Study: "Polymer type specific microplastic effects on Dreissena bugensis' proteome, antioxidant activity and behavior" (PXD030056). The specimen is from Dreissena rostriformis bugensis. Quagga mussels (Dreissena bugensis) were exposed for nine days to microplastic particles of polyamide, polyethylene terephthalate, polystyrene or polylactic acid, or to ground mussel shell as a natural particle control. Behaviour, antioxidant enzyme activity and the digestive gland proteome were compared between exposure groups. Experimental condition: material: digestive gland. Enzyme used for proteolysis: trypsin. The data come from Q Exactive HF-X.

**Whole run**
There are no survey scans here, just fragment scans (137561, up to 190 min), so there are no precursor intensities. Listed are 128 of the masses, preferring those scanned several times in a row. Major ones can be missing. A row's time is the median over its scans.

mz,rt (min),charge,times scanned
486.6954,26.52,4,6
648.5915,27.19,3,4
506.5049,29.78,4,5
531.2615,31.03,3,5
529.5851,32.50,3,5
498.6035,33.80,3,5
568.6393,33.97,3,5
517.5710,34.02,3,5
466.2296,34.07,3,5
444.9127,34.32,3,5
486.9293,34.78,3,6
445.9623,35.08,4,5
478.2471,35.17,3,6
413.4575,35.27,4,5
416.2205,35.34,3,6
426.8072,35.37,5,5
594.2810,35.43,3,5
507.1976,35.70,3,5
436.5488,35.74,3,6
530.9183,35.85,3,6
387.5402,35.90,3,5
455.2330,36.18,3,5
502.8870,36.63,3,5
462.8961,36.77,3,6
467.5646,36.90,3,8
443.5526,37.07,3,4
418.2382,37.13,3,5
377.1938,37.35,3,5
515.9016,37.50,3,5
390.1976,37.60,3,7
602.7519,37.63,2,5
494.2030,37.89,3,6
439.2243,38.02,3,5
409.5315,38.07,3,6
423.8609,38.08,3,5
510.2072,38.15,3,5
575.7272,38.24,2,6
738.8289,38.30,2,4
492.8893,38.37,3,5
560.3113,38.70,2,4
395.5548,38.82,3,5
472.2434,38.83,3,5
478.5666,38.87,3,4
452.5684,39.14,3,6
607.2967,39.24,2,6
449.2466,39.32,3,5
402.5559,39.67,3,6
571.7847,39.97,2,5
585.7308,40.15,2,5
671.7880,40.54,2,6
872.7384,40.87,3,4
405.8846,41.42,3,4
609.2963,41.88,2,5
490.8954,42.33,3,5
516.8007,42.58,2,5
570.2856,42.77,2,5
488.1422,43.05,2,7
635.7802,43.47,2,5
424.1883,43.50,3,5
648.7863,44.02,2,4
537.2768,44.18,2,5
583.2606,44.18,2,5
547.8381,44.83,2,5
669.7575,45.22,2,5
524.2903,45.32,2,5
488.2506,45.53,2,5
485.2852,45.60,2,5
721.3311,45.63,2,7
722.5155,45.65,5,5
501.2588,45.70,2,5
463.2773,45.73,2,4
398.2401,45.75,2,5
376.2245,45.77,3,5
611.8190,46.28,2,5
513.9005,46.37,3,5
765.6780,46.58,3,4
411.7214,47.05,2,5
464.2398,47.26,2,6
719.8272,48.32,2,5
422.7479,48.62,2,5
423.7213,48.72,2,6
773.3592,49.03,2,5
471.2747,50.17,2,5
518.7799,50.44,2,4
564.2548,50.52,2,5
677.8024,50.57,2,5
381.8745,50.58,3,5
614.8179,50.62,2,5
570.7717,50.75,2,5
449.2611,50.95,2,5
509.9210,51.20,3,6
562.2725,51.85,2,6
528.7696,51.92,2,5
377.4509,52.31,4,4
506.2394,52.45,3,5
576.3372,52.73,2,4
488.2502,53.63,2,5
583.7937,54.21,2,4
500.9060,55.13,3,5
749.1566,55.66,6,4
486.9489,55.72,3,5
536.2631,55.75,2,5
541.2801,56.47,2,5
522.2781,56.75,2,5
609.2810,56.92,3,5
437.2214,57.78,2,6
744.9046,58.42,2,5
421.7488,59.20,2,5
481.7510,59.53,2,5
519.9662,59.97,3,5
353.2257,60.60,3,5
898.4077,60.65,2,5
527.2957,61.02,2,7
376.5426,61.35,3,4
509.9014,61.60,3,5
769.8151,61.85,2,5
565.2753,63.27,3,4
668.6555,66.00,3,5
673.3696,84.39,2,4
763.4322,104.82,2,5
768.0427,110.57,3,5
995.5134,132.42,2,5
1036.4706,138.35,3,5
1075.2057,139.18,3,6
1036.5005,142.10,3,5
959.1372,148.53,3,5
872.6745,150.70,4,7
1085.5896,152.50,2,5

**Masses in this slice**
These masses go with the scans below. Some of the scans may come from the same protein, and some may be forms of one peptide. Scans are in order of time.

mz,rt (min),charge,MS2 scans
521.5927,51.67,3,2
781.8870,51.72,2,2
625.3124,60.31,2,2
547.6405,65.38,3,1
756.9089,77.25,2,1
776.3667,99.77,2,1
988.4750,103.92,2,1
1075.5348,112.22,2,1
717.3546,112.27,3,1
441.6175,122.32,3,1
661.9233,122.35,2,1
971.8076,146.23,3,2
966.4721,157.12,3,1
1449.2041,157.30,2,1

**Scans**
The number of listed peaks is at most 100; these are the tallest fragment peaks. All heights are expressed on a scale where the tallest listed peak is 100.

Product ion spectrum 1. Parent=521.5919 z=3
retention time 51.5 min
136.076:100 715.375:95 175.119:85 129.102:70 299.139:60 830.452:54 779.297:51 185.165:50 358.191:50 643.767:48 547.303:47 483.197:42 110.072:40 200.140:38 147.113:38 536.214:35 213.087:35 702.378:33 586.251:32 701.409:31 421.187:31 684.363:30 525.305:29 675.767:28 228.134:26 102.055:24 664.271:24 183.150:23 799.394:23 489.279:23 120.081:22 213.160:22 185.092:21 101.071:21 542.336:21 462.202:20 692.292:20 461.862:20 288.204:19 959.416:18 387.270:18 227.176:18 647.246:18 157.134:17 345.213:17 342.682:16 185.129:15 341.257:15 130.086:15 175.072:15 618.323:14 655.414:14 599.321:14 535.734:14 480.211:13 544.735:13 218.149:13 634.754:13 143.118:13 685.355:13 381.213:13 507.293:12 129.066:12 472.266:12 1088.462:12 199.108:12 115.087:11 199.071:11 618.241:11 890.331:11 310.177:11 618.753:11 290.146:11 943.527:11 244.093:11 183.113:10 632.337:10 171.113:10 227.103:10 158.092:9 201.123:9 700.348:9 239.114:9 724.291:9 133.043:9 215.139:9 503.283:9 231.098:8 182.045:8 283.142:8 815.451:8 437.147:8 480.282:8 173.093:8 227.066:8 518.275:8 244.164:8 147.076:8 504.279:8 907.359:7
Proposed peptide: KLVSNLQDQDMDR isolated at M+1
Match confidence: 99%
Annotation: 101.071 is imm(Q) | 158.092 is y1-NH3 | 175.119 is y1 | 290.146 is y2 | 341.257 is b3 | 421.187 is y3 | 525.305 is b5-NH3 | 536.214 is y4 | 542.336 is b5 | 647.246 is y5-NH3 | 655.414 is b6 | 664.271 is y5 | 779.297 is y6 | 890.331 is y7-NH3 | 907.359 is y7

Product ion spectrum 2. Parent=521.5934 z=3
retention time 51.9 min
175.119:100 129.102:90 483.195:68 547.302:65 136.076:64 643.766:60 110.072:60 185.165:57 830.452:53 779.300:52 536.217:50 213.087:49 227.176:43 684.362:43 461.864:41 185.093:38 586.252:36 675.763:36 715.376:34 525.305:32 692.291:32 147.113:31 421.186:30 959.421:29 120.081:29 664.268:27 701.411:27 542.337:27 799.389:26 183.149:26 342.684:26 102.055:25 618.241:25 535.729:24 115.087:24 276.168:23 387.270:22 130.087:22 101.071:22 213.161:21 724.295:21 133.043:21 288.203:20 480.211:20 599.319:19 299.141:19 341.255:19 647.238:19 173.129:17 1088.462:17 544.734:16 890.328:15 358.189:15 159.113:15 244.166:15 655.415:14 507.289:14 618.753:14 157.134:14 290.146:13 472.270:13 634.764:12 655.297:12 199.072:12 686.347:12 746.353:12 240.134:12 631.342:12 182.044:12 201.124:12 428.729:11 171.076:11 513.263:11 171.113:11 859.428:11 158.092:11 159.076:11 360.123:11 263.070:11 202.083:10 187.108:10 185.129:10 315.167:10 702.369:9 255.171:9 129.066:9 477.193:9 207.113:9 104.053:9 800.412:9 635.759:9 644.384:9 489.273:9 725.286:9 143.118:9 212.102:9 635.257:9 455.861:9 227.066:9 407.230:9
Proposed peptide: KLVSNLQDQDMDR isolated at M+1
Match confidence: 99%
Annotation: 101.071 is imm(Q) | 104.053 is imm(M) | 158.092 is y1-NH3 | 175.119 is y1 | 290.146 is y2 | 341.255 is b3 | 421.186 is y3 | 525.305 is b5-NH3 | 536.217 is y4 | 542.337 is b5 | 655.415 is b6 | 664.268 is y5 | 779.300 is y6 | 890.328 is y7-NH3

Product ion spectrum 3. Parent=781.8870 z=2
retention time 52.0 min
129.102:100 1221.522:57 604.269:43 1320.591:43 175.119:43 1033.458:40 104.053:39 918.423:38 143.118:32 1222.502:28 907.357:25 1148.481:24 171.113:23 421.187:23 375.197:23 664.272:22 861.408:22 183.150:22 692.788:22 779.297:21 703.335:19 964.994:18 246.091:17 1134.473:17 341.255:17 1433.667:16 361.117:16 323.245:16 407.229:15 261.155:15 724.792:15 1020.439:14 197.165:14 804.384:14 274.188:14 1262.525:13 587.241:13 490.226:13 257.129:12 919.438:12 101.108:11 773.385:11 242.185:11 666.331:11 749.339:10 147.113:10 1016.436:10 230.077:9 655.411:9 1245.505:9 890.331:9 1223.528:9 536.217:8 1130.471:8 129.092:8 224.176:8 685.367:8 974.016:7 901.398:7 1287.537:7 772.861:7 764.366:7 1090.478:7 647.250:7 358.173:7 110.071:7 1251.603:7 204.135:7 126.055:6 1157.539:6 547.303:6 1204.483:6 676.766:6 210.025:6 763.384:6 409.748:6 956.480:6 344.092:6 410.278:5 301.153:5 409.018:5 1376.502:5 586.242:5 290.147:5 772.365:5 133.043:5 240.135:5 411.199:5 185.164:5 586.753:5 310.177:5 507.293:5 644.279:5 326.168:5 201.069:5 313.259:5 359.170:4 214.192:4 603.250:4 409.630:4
Proposed peptide: KLVSNLQDQDMDR isolated at M+1
Match confidence: 99%
Annotation: 101.108 is a1 | 104.053 is imm(M) | 175.119 is y1 | 214.192 is a2 | 224.176 is b2-H2O | 242.185 is b2 | 290.147 is y2 | 301.153 is VSN internal | 313.259 is a3 | 323.245 is b3-H2O | 341.255 is b3 | 410.278 is b4-H2O | 421.187 is y3 | 536.217 is y4 | 647.250 is y5-NH3 | 655.411 is b6 | 664.272 is y5 | 772.861 is p-NH3 2+ | 779.297 is y6 | 890.331 is y7-NH3 | 907.357 is y7 | 1020.439 is y8 | 1134.473 is y9 | 1204.483 is y10-NH3 | 1221.522 is y10 | 1320.591 is y11 | 1433.667 is y12

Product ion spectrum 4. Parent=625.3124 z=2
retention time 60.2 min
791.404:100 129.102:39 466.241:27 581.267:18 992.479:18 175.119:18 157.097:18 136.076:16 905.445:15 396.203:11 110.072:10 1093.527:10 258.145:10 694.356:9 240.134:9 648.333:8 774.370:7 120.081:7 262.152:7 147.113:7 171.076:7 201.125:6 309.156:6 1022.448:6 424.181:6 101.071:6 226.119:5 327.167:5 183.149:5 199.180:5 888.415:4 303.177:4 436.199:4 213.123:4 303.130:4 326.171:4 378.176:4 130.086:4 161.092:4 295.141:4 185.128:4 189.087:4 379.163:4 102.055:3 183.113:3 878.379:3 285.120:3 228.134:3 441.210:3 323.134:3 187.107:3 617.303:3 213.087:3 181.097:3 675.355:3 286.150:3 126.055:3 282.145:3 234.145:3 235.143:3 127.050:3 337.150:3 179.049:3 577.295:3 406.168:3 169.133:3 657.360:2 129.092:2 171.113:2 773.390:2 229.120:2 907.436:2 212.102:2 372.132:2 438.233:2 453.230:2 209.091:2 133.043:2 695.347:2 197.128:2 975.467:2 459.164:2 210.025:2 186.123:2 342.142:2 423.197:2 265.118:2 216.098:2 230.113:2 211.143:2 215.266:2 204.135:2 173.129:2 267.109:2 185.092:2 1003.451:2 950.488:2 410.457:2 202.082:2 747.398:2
Proposed peptide: GVTSNPIDYQR
Match confidence: 99%
Annotation: 101.071 is imm(Q) | 129.102 is a2 | 136.076 is imm(Y) | 157.097 is b2 | 161.092 is TS-CO internal | 171.076 is TS-H2O internal | 173.129 is VT-CO internal | 175.119 is y1 | 183.113 is VT-H2O internal | 183.149 is PI-CO internal | 189.087 is TS internal | 201.125 is VT internal | 202.082 is SN internal | 211.143 is PI internal | 212.102 is NP internal | 229.120 is ID internal | 240.134 is b3-H2O | 258.145 is b3 | 285.120 is TSN-H2O internal | 286.150 is y2-NH3 | 303.130 is TSN internal | 303.177 is y2 | 326.171 is PID internal | 327.167 is b4-H2O | 396.203 is y6 2+ | 441.210 is b5-H2O | 453.230 is y7 2+ | 466.241 is y3 | 581.267 is y4 | 694.356 is y5 | 773.390 is y6-H2O | 791.404 is y6 | 888.415 is y7-NH3 | 905.445 is y7 | 992.479 is y8 | 1093.527 is y9

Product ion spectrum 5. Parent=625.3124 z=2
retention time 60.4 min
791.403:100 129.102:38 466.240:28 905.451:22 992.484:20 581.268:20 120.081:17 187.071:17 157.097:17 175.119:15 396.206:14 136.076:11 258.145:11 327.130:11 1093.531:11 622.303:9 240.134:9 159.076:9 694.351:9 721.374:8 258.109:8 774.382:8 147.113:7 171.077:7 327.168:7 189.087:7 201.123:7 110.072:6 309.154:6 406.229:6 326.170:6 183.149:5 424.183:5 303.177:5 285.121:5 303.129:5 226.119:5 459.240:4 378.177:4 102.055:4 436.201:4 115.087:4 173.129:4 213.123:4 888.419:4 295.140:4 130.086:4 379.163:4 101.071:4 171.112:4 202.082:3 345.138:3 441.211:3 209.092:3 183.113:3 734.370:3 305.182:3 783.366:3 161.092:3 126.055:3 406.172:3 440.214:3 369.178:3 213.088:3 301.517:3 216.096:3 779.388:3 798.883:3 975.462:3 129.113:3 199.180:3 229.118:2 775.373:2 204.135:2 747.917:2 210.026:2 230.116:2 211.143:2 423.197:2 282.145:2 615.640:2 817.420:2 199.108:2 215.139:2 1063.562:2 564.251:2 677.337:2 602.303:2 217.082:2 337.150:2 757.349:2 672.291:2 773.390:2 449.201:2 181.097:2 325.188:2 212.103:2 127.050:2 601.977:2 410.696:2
The same precursor as scan 4 and at about the same time. Shared peaks include scan 4's y3, y4, y5, y6, y6 2+, y7, y8 and y9.
Proposed peptide: GVTSNPIDYQR
Match confidence: 99%
Annotation: 101.071 is imm(Q) | 129.102 is a2 | 129.113 is imm(R) | 136.076 is imm(Y) | 157.097 is b2 | 161.092 is TS-CO internal | 171.077 is TS-H2O internal | 173.129 is VT-CO internal | 175.119 is y1 | 183.113 is VT-H2O internal | 183.149 is PI-CO internal | 189.087 is TS internal | 201.123 is VT internal | 202.082 is SN internal | 211.143 is PI internal | 212.103 is NP internal | 229.118 is ID internal | 240.134 is b3-H2O | 258.145 is b3 | 285.121 is TSN-H2O internal | 303.129 is TSN internal | 303.177 is y2 | 325.188 is NPI internal | 326.170 is PID internal | 327.168 is b4-H2O | 396.206 is y6 2+ | 440.214 is NPID internal | 441.211 is b5-H2O | 466.240 is y3 | 581.268 is y4 | 694.351 is y5 | 773.390 is y6-H2O | 774.382 is y6-NH3 | 791.403 is y6 | 888.419 is y7-NH3 | 905.451 is y7 | 992.484 is y8 | 1093.531 is y9

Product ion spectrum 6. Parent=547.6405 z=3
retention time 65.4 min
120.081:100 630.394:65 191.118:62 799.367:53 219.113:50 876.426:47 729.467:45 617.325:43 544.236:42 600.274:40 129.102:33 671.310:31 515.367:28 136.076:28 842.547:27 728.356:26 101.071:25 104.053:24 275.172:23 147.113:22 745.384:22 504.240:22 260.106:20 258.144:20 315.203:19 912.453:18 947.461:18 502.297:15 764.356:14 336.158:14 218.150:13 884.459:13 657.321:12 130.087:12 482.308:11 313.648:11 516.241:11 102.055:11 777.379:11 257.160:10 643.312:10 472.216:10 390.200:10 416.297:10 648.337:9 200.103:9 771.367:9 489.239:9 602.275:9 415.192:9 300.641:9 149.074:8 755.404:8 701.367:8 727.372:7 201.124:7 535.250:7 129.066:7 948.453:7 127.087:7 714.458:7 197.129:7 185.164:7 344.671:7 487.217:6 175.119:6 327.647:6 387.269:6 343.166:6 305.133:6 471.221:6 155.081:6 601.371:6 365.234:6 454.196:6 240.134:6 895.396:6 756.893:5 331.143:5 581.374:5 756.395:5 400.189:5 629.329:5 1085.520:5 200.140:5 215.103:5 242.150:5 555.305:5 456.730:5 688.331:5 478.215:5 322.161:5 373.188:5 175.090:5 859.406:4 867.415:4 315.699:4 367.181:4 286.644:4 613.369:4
Proposed peptide: ARDEQAQLVDVLRK
Match confidence: 99%
Annotation: 101.071 is imm(Q) | 102.055 is imm(E) | 129.102 is y1-H2O | 130.087 is y1-NH3 | 147.113 is y1 | 200.140 is y3-NH3 2+ | 300.641 is b5 2+ | 315.699 is y5 2+ | 327.647 is b6-NH3 2+ | 336.158 is b6 2+ | 365.234 is y6 2+ | 400.189 is b7 2+ | 416.297 is y3 | 456.730 is b8 2+ | 472.216 is b4 | 515.367 is y4 | 600.274 is b5 | 613.369 is y5-NH3 | 630.394 is y5 | 643.312 is a6 | 671.310 is b6 | 729.467 is y6 | 799.367 is b7 | 842.547 is y7 | 884.459 is a8 | 912.453 is b8
Probably mixed in: FAMQLNDQK, charge 2, m/z 547.77; its peaks: 219.113 is b2 | 275.172 is y2 | 390.200 is y3 | 478.215 is b4 | 504.240 is y4 | 617.325 is y5 | 745.384 is y6 | 876.426 is y7 | 947.461 is y8

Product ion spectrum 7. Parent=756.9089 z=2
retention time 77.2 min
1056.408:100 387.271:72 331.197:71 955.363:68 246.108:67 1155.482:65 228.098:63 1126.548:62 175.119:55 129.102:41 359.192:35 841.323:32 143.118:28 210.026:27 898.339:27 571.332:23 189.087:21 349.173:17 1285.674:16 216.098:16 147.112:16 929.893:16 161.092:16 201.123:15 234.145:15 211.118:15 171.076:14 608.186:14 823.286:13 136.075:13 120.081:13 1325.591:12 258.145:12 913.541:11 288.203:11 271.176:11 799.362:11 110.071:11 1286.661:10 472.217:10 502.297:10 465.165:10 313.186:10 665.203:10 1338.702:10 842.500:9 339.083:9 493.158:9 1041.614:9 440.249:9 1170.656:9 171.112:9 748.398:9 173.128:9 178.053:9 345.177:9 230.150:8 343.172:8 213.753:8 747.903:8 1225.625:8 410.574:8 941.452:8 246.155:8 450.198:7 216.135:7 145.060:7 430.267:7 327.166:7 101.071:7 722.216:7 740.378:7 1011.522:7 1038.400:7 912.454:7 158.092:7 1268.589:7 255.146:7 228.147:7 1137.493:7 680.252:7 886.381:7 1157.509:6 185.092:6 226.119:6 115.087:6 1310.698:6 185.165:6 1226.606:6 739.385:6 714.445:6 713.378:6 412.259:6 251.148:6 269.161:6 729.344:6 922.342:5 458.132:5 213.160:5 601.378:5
Against scan 6, this peptide measures about 128.10 Da lighter. Recurring here: scan 6's b4, b7 and b8. Shifted by that mass: scan 6's y3 to 288.203 (y2 here), y4 to 387.271 (y3 here), y5 to 502.297 (y4 here), y6 to 601.378 (y5 here), y7 to 714.445 (y6 here).
Proposed peptide: ARDEQAQLVDVLR
Match confidence: 99%
Annotation: 101.071 is imm(Q) | 158.092 is y1-NH3 | 175.119 is y1 | 211.118 is b2-NH3 | 228.147 is b2 | 271.176 is y2-NH3 | 288.203 is y2 | 313.186 is AQL internal | 343.172 is b3 | 387.271 is y3 | 472.217 is b4 | 502.297 is y4 | 601.378 is y5 | 714.445 is y6 | 747.903 is p-H2O 2+ | 748.398 is p-NH3 2+ | 799.362 is b7 | 842.500 is y7 | 912.454 is b8 | 913.541 is y8 | 1011.522 is b9 | 1041.614 is y9 | 1126.548 is b10 | 1170.656 is y10 | 1225.625 is b11 | 1285.674 is y11 | 1310.698 is a12 | 1338.702 is b12

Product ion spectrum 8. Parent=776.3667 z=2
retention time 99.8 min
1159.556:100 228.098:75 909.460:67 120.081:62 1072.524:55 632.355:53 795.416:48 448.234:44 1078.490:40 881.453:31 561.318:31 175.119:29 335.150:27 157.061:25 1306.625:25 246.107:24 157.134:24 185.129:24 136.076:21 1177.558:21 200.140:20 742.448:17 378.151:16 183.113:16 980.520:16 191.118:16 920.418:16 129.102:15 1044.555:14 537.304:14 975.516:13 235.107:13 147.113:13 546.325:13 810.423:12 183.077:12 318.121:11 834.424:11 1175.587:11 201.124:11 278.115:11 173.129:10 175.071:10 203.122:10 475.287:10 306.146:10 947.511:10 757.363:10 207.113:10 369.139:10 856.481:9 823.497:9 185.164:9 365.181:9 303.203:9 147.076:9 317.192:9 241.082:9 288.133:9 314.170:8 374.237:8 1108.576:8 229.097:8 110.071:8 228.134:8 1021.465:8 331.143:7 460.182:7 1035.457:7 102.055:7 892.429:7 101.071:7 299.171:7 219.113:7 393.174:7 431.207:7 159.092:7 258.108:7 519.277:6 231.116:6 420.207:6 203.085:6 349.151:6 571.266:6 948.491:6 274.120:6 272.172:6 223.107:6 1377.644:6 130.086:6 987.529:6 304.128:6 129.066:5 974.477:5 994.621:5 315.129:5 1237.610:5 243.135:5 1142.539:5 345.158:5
Proposed peptide: SSAFSYNYAIIC(cam)R
Match confidence: 99%
Annotation: 120.081 is imm(F) | 136.076 is imm(Y) | 147.076 is a2 | 157.061 is b2-H2O | 157.134 is AI-CO internal | 175.071 is b2 | 175.119 is y1 | 185.129 is AI internal | 191.118 is AF-CO internal | 207.113 is FS-CO internal | 219.113 is AF internal | 228.098 is b3-H2O | 235.107 is FS internal | 246.107 is b3 | 274.120 is IC(cam) internal | 278.115 is YN internal | 288.133 is SAF-H2O internal | 306.146 is SAF internal | 318.121 is y2-NH3 | 335.150 is y2 | 349.151 is NYA internal | 365.181 is a4 | 393.174 is b4 | 431.207 is y3-NH3 | 448.234 is y3 | 561.318 is y4 | 632.355 is y5 | 795.416 is y6 | 892.429 is y7-NH3 | 909.460 is y7 | 1072.524 is y8 | 1142.539 is y9-NH3 | 1159.556 is y9 | 1306.625 is y10

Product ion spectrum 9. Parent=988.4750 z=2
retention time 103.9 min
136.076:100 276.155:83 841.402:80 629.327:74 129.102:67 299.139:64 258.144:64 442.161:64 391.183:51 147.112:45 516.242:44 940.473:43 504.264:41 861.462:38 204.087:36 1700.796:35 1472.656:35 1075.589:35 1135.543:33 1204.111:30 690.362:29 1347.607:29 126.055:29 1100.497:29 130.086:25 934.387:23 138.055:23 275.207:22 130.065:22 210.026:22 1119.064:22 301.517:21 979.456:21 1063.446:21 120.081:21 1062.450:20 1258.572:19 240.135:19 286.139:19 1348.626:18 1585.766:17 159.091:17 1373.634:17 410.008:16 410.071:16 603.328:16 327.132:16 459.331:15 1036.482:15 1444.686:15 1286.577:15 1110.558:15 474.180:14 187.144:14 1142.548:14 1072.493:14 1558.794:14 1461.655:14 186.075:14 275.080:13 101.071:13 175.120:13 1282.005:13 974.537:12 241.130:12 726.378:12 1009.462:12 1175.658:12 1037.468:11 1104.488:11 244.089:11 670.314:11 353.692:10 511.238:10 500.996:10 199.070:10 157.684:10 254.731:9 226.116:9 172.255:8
Proposed peptide: TRD(me)EIPDVC(cam)WSVLDEK
Match confidence: 55%
Close rivals: TRDE(me)IPDVC(cam)WSVLDEK [30%]; something unlisted [15%]
The site of the modification is ambiguous.
Annotation (best match): 129.102 is y1-H2O | 130.086 is y1-NH3 | 147.112 is y1 | 159.091 is imm(W) | 241.130 is b2-NH3 | 258.144 is y2-H2O | 276.155 is y2 | 391.183 is y3 | 504.264 is y4 | 516.242 is b4 | 603.328 is y5 | 629.327 is b5 | 690.362 is y6 | 726.378 is b6 | 841.402 is b7 | 940.473 is b8 | 979.456 is p-H2O 2+ | 1036.482 is y8 | 1100.497 is b9 | 1135.543 is y9 | 1286.577 is b10 | 1347.607 is y11 | 1373.634 is b11 | 1444.686 is a12 | 1472.656 is b12 | 1585.766 is b13 | 1700.796 is b14

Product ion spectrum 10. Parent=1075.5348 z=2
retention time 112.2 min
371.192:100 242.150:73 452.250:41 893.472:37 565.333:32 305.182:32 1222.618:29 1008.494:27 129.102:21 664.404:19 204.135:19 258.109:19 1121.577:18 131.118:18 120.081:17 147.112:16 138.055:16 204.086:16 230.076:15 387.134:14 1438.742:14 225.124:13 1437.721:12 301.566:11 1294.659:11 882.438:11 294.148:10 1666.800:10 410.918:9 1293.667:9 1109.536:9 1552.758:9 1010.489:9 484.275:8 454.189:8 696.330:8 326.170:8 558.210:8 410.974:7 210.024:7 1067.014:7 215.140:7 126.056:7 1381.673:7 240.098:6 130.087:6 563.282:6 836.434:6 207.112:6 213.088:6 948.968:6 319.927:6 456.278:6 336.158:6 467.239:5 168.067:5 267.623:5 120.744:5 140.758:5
Proposed peptide: IQEINDGSATLDGGDVLFTGK
Match confidence: 99%
Annotation: 120.081 is imm(F) | 129.102 is y1-H2O | 130.087 is y1-NH3 | 147.112 is y1 | 204.135 is y2 | 215.140 is TL internal | 225.124 is b2-NH3 | 230.076 is ND internal | 240.098 is QE-H2O internal | 242.150 is b2 | 258.109 is QE internal | 305.182 is y3 | 371.192 is b3 | 452.250 is y4 | 456.278 is a4 | 484.275 is b4 | 565.333 is y5 | 664.404 is y6 | 893.472 is y9 | 1008.494 is y10 | 1010.489 is y20-NH3 2+ | 1067.014 is p-NH3 2+ | 1121.577 is y11 | 1222.618 is y12 | 1293.667 is y13 | 1294.659 is y13 M+1 | 1437.721 is y15 | 1552.758 is y16 | 1666.800 is y17

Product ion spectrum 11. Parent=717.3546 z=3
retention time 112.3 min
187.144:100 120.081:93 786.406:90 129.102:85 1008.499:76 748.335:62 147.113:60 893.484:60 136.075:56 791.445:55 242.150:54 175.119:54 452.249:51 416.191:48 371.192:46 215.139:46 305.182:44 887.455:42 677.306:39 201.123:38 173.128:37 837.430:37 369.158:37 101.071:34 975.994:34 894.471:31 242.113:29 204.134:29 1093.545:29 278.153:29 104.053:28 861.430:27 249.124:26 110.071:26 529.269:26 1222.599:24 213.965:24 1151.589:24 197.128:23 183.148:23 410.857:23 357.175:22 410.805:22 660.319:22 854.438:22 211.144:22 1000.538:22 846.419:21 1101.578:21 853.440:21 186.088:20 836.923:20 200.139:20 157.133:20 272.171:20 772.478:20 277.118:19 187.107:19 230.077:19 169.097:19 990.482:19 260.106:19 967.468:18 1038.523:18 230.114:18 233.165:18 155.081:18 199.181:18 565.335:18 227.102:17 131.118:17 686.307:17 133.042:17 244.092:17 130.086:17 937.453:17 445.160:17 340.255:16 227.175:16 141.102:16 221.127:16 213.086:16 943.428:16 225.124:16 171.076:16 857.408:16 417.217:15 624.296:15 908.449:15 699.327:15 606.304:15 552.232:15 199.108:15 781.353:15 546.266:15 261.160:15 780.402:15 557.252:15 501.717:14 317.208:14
Same neutral mass as scan 10, at another charge and at about the same time. The peaks in common include scan 10's b2, b3, y1, y2, y3, y4, y5 and y10.
Proposed peptide: IQEINDGSATLDGGDVLFTGK
Match confidence: 99%
Annotation: 101.071 is imm(Q) | 120.081 is imm(F) | 129.102 is y1-H2O | 130.086 is y1-NH3 | 147.113 is y1 | 187.107 is y2-NH3 | 204.134 is y2 | 225.124 is b2-NH3 | 230.077 is DGG internal | 242.150 is b2 | 305.182 is y3 | 357.175 is EIN internal | 371.192 is b3 | 452.249 is y4 | 565.335 is y5 | 857.408 is b8 | 990.482 is y10-H2O | 1008.499 is y10

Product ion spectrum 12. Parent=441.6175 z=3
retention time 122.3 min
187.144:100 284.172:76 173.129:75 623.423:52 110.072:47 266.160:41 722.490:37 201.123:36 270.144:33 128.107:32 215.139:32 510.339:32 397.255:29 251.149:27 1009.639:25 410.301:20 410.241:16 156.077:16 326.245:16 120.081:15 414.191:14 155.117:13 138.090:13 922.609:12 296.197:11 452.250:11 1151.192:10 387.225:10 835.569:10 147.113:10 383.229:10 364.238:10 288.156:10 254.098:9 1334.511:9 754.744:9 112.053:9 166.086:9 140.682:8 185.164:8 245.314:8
Proposed peptide: VTLSSLVLLIHK
Match confidence: 99%
Annotation: 110.072 is imm(H) | 147.113 is y1 | 173.129 is a2 | 187.144 is TL-CO internal | 201.123 is b2 | 215.139 is TL internal | 251.149 is IH internal | 266.160 is y2-H2O | 270.144 is LSS-H2O internal | 284.172 is y2 | 288.156 is LSS internal | 296.197 is b3-H2O | 326.245 is LVL internal | 383.229 is b4-H2O | 387.225 is SSLV internal | 397.255 is y3 | 510.339 is y4 | 623.423 is y5 | 722.490 is y6 | 835.569 is y7 | 922.609 is y8 | 1009.639 is y9

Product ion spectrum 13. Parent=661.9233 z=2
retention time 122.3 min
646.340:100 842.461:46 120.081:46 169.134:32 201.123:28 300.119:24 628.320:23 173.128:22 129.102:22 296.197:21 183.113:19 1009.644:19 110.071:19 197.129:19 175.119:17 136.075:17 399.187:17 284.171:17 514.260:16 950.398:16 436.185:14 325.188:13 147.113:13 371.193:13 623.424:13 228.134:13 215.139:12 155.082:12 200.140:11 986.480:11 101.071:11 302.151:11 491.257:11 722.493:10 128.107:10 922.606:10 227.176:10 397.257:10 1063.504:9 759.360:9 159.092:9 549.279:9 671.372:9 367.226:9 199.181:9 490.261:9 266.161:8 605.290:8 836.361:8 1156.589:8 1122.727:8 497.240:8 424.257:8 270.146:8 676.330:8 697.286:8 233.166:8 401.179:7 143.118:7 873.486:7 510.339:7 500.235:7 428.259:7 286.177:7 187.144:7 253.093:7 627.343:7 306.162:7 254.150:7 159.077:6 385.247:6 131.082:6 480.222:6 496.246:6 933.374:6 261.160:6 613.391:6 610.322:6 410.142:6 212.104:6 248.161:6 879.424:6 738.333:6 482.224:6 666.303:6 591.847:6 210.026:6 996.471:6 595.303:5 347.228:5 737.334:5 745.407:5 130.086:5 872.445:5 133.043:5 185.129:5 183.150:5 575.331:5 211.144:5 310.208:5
The same neutral mass as scan 12, in a different charge state and at about the same time. Recurring here: that scan's y1, y2, y3, y4, y5, y6, y8 and y9.
Proposed peptide: VTLSSLVLLIHK
Match confidence: 99%
Annotation: 110.071 is imm(H) | 129.102 is y1-H2O | 130.086 is y1-NH3 | 147.113 is y1 | 173.128 is a2 | 183.113 is b2-H2O | 201.123 is b2 | 266.161 is y2-H2O | 284.171 is y2 | 296.197 is b3-H2O | 397.257 is y3 | 510.339 is y4 | 623.424 is y5 | 722.493 is y6 | 922.606 is y8 | 1009.644 is y9 | 1122.727 is y10
Probably mixed in: SAQNLLNSSILPVPSDVTK, charge 3, m/z 661.70; its peaks: 159.077 is b2 | 248.161 is y2 | 347.228 is y3 | 401.179 is b4 | 514.260 is b5 | 627.343 is b6 | 646.340 is y6 | 745.407 is y7 | 842.461 is y8

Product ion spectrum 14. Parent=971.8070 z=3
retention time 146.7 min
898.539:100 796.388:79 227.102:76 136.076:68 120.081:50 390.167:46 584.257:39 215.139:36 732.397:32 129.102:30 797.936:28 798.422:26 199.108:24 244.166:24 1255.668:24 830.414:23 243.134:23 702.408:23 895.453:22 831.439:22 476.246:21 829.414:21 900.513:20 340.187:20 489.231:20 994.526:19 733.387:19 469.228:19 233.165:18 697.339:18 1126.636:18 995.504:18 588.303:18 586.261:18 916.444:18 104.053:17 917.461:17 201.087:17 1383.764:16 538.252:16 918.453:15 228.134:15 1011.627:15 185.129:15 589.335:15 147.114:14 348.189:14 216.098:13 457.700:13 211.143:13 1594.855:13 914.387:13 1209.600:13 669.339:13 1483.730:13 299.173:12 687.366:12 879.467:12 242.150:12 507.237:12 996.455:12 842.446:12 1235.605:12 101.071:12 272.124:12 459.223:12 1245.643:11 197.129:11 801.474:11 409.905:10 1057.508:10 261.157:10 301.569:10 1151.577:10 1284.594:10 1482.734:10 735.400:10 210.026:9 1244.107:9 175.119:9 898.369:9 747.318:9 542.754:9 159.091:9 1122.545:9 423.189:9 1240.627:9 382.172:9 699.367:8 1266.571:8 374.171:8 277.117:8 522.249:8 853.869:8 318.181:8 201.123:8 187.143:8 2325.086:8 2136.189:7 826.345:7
Proposed peptide: NTNEQGAQAVAEAFPEYVVVPLYM(ox)EK
Match confidence: 90%
Annotation: 101.071 is imm(Q) | 104.053 is imm(M) | 120.081 is imm(F) | 129.102 is y1-H2O | 136.076 is imm(Y) | 147.114 is y1 | 216.098 is b2 | 242.150 is AVA internal | 272.124 is AEA internal | 299.173 is QAV internal | 374.171 is FPE internal | 390.167 is PEY internal | 423.189 is y3 | 489.231 is PEYV internal | 586.261 is y4 | 588.303 is PEYVV internal | 687.366 is PEYVVV internal | 796.388 is y6 | 826.345 is b8-NH3 | 895.453 is y7 | 914.387 is b9 | 994.526 is y8 | 996.455 is b10-NH3 | 1266.571 is b13-H2O | 1284.594 is b13 | 1482.734 is y12 | 1483.730 is y12 M+1

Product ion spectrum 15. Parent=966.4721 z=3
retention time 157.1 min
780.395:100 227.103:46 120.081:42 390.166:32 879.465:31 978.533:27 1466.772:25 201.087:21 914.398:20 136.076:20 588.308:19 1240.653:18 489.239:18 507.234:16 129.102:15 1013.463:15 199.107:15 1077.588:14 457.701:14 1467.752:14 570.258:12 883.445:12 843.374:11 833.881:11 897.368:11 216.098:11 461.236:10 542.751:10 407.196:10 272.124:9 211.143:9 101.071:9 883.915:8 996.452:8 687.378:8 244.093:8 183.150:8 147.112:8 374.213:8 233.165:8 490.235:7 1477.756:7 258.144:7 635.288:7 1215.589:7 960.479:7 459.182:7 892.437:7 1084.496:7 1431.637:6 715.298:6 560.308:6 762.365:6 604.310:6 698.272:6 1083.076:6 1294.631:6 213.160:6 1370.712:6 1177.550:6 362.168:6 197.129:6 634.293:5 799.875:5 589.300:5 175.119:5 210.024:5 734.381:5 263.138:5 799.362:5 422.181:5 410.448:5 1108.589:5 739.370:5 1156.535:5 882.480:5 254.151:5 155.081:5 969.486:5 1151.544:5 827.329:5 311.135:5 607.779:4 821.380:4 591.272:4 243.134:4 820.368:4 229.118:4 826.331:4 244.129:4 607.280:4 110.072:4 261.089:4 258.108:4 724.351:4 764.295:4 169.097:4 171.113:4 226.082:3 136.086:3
Compared with scan 14, this peptide measures about 16.00 Da lighter. The peaks in common include that scan's b2, b9 and y1. Shifted by that mass: that scan's y4 to 570.258, y6 to 780.395, y7 to 879.465, y8 to 978.533.
Proposed peptide: NTNEQGAQAVAEAFPEYVVVPLYMEK
Match confidence: 99%
Annotation: 101.071 is imm(Q) | 120.081 is imm(F) | 129.102 is y1-H2O | 136.076 is imm(Y) | 147.112 is y1 | 171.113 is AV internal | 183.150 is PL-CO internal | 197.129 is VP internal | 199.107 is PE-CO internal | 201.087 is AE internal | 211.143 is PL internal | 216.098 is b2 | 226.082 is NE-H2O internal | 227.103 is PE internal | 244.093 is NE internal | 258.108 is EQ internal | 258.144 is y2-H2O | 261.089 is ME internal | 263.138 is YV internal | 272.124 is AEA internal | 390.166 is y3-NH3 | 407.196 is y3 | 459.182 is b4 | 570.258 is y4 | 634.293 is PLYME internal | 698.272 is b7-NH3 | 715.298 is b7 | 780.395 is y6 | 826.331 is b8-NH3 | 879.465 is y7 | 897.368 is b9-NH3 | 914.398 is b9 | 960.479 is p-H2O 3+ | 978.533 is y8 | 1013.463 is b10 | 1077.588 is y9 | 1084.496 is b11 | 1240.653 is y10 | 1431.637 is b14 | 1466.772 is y12

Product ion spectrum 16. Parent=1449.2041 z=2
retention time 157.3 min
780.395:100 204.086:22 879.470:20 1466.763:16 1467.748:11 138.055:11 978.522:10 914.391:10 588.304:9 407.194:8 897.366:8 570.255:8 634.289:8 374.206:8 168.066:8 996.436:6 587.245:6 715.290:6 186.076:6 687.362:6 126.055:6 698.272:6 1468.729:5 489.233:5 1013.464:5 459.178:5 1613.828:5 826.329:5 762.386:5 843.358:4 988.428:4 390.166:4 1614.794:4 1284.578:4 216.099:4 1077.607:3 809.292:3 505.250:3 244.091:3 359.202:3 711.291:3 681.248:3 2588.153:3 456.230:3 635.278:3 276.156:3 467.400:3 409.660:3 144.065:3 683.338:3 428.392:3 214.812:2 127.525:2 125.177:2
The same neutral mass as scan 15, at another charge and at about the same time. Recurring here: that scan's b10, y3, y4, y6, y7, y8, y9 and y12.
Proposed peptide: NTNEQGAQAVAEAFPEYVVVPLYMEK
Match confidence: 99%
Annotation: 216.099 is b2 | 244.091 is NE internal | 276.156 is y2 | 374.206 is PLY internal | 390.166 is y3-NH3 | 407.194 is y3 | 459.178 is b4 | 489.233 is PEYV internal | 505.250 is PLYM internal | 570.255 is y4 | 587.245 is b5 | 588.304 is PEYVV internal | 634.289 is PLYME internal | 683.338 is y5 | 698.272 is b7-NH3 | 715.290 is b7 | 762.386 is y6-H2O | 780.395 is y6 | 826.329 is b8-NH3 | 843.358 is b8 | 879.470 is y7 | 897.366 is b9-NH3 | 914.391 is b9 | 978.522 is y8 | 996.436 is b10-NH3 | 1013.464 is b10 | 1077.607 is y9 | 1284.578 is b13 | 1466.763 is y12 | 1613.828 is y13

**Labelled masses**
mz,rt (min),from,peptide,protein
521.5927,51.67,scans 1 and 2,KLVSNLQDQDMDR isolated at M+1,Dimethylargininase (A0A9D4J9Z7)
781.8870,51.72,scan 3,KLVSNLQDQDMDR isolated at M+1,Dimethylargininase (A0A9D4J9Z7)
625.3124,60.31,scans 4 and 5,GVTSNPIDYQR,Dimethylargininase (A0A9D4J9Z7)
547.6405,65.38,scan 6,ARDEQAQLVDVLRK,Dimethylargininase (A0A9D4J9Z7)
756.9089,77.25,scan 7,ARDEQAQLVDVLR,Dimethylargininase (A0A9D4J9Z7)
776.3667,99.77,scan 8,SSAFSYNYAIIC(cam)R,Dimethylargininase (A0A9D4J9Z7)
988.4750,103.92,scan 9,TRD(me)EIPDVC(cam)WSVLDEK (site uncertain),Dimethylargininase (A0A9D4J9Z7)
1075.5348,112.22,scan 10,IQEINDGSATLDGGDVLFTGK,Dimethylargininase (A0A9D4J9Z7)
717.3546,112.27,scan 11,IQEINDGSATLDGGDVLFTGK,Dimethylargininase (A0A9D4J9Z7)
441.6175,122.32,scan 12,VTLSSLVLLIHK,Dimethylargininase (A0A9D4J9Z7)
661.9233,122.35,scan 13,VTLSSLVLLIHK,Dimethylargininase (A0A9D4J9Z7)
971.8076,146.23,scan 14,NTNEQGAQAVAEAFPEYVVVPLYM(ox)EK,Dimethylargininase (A0A9D4J9Z7)
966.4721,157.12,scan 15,NTNEQGAQAVAEAFPEYVVVPLYMEK,Dimethylargininase (A0A9D4J9Z7)
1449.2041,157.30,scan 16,NTNEQGAQAVAEAFPEYVVVPLYMEK,Dimethylargininase (A0A9D4J9Z7)

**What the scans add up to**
- Scans 1, 2, 3, 4, 5, 6, 7, 8, 9, 10, 11, 12, 13, 14, 15 and 16: 9 peptides of Dimethylargininase (DPMN_154055, A0A9D4J9Z7, Dreissena polymorpha). These scans cover residues 11-23, 32-56, 116-136, 145-170, 235-250, 268-279 and 285-297 of its 305 residues.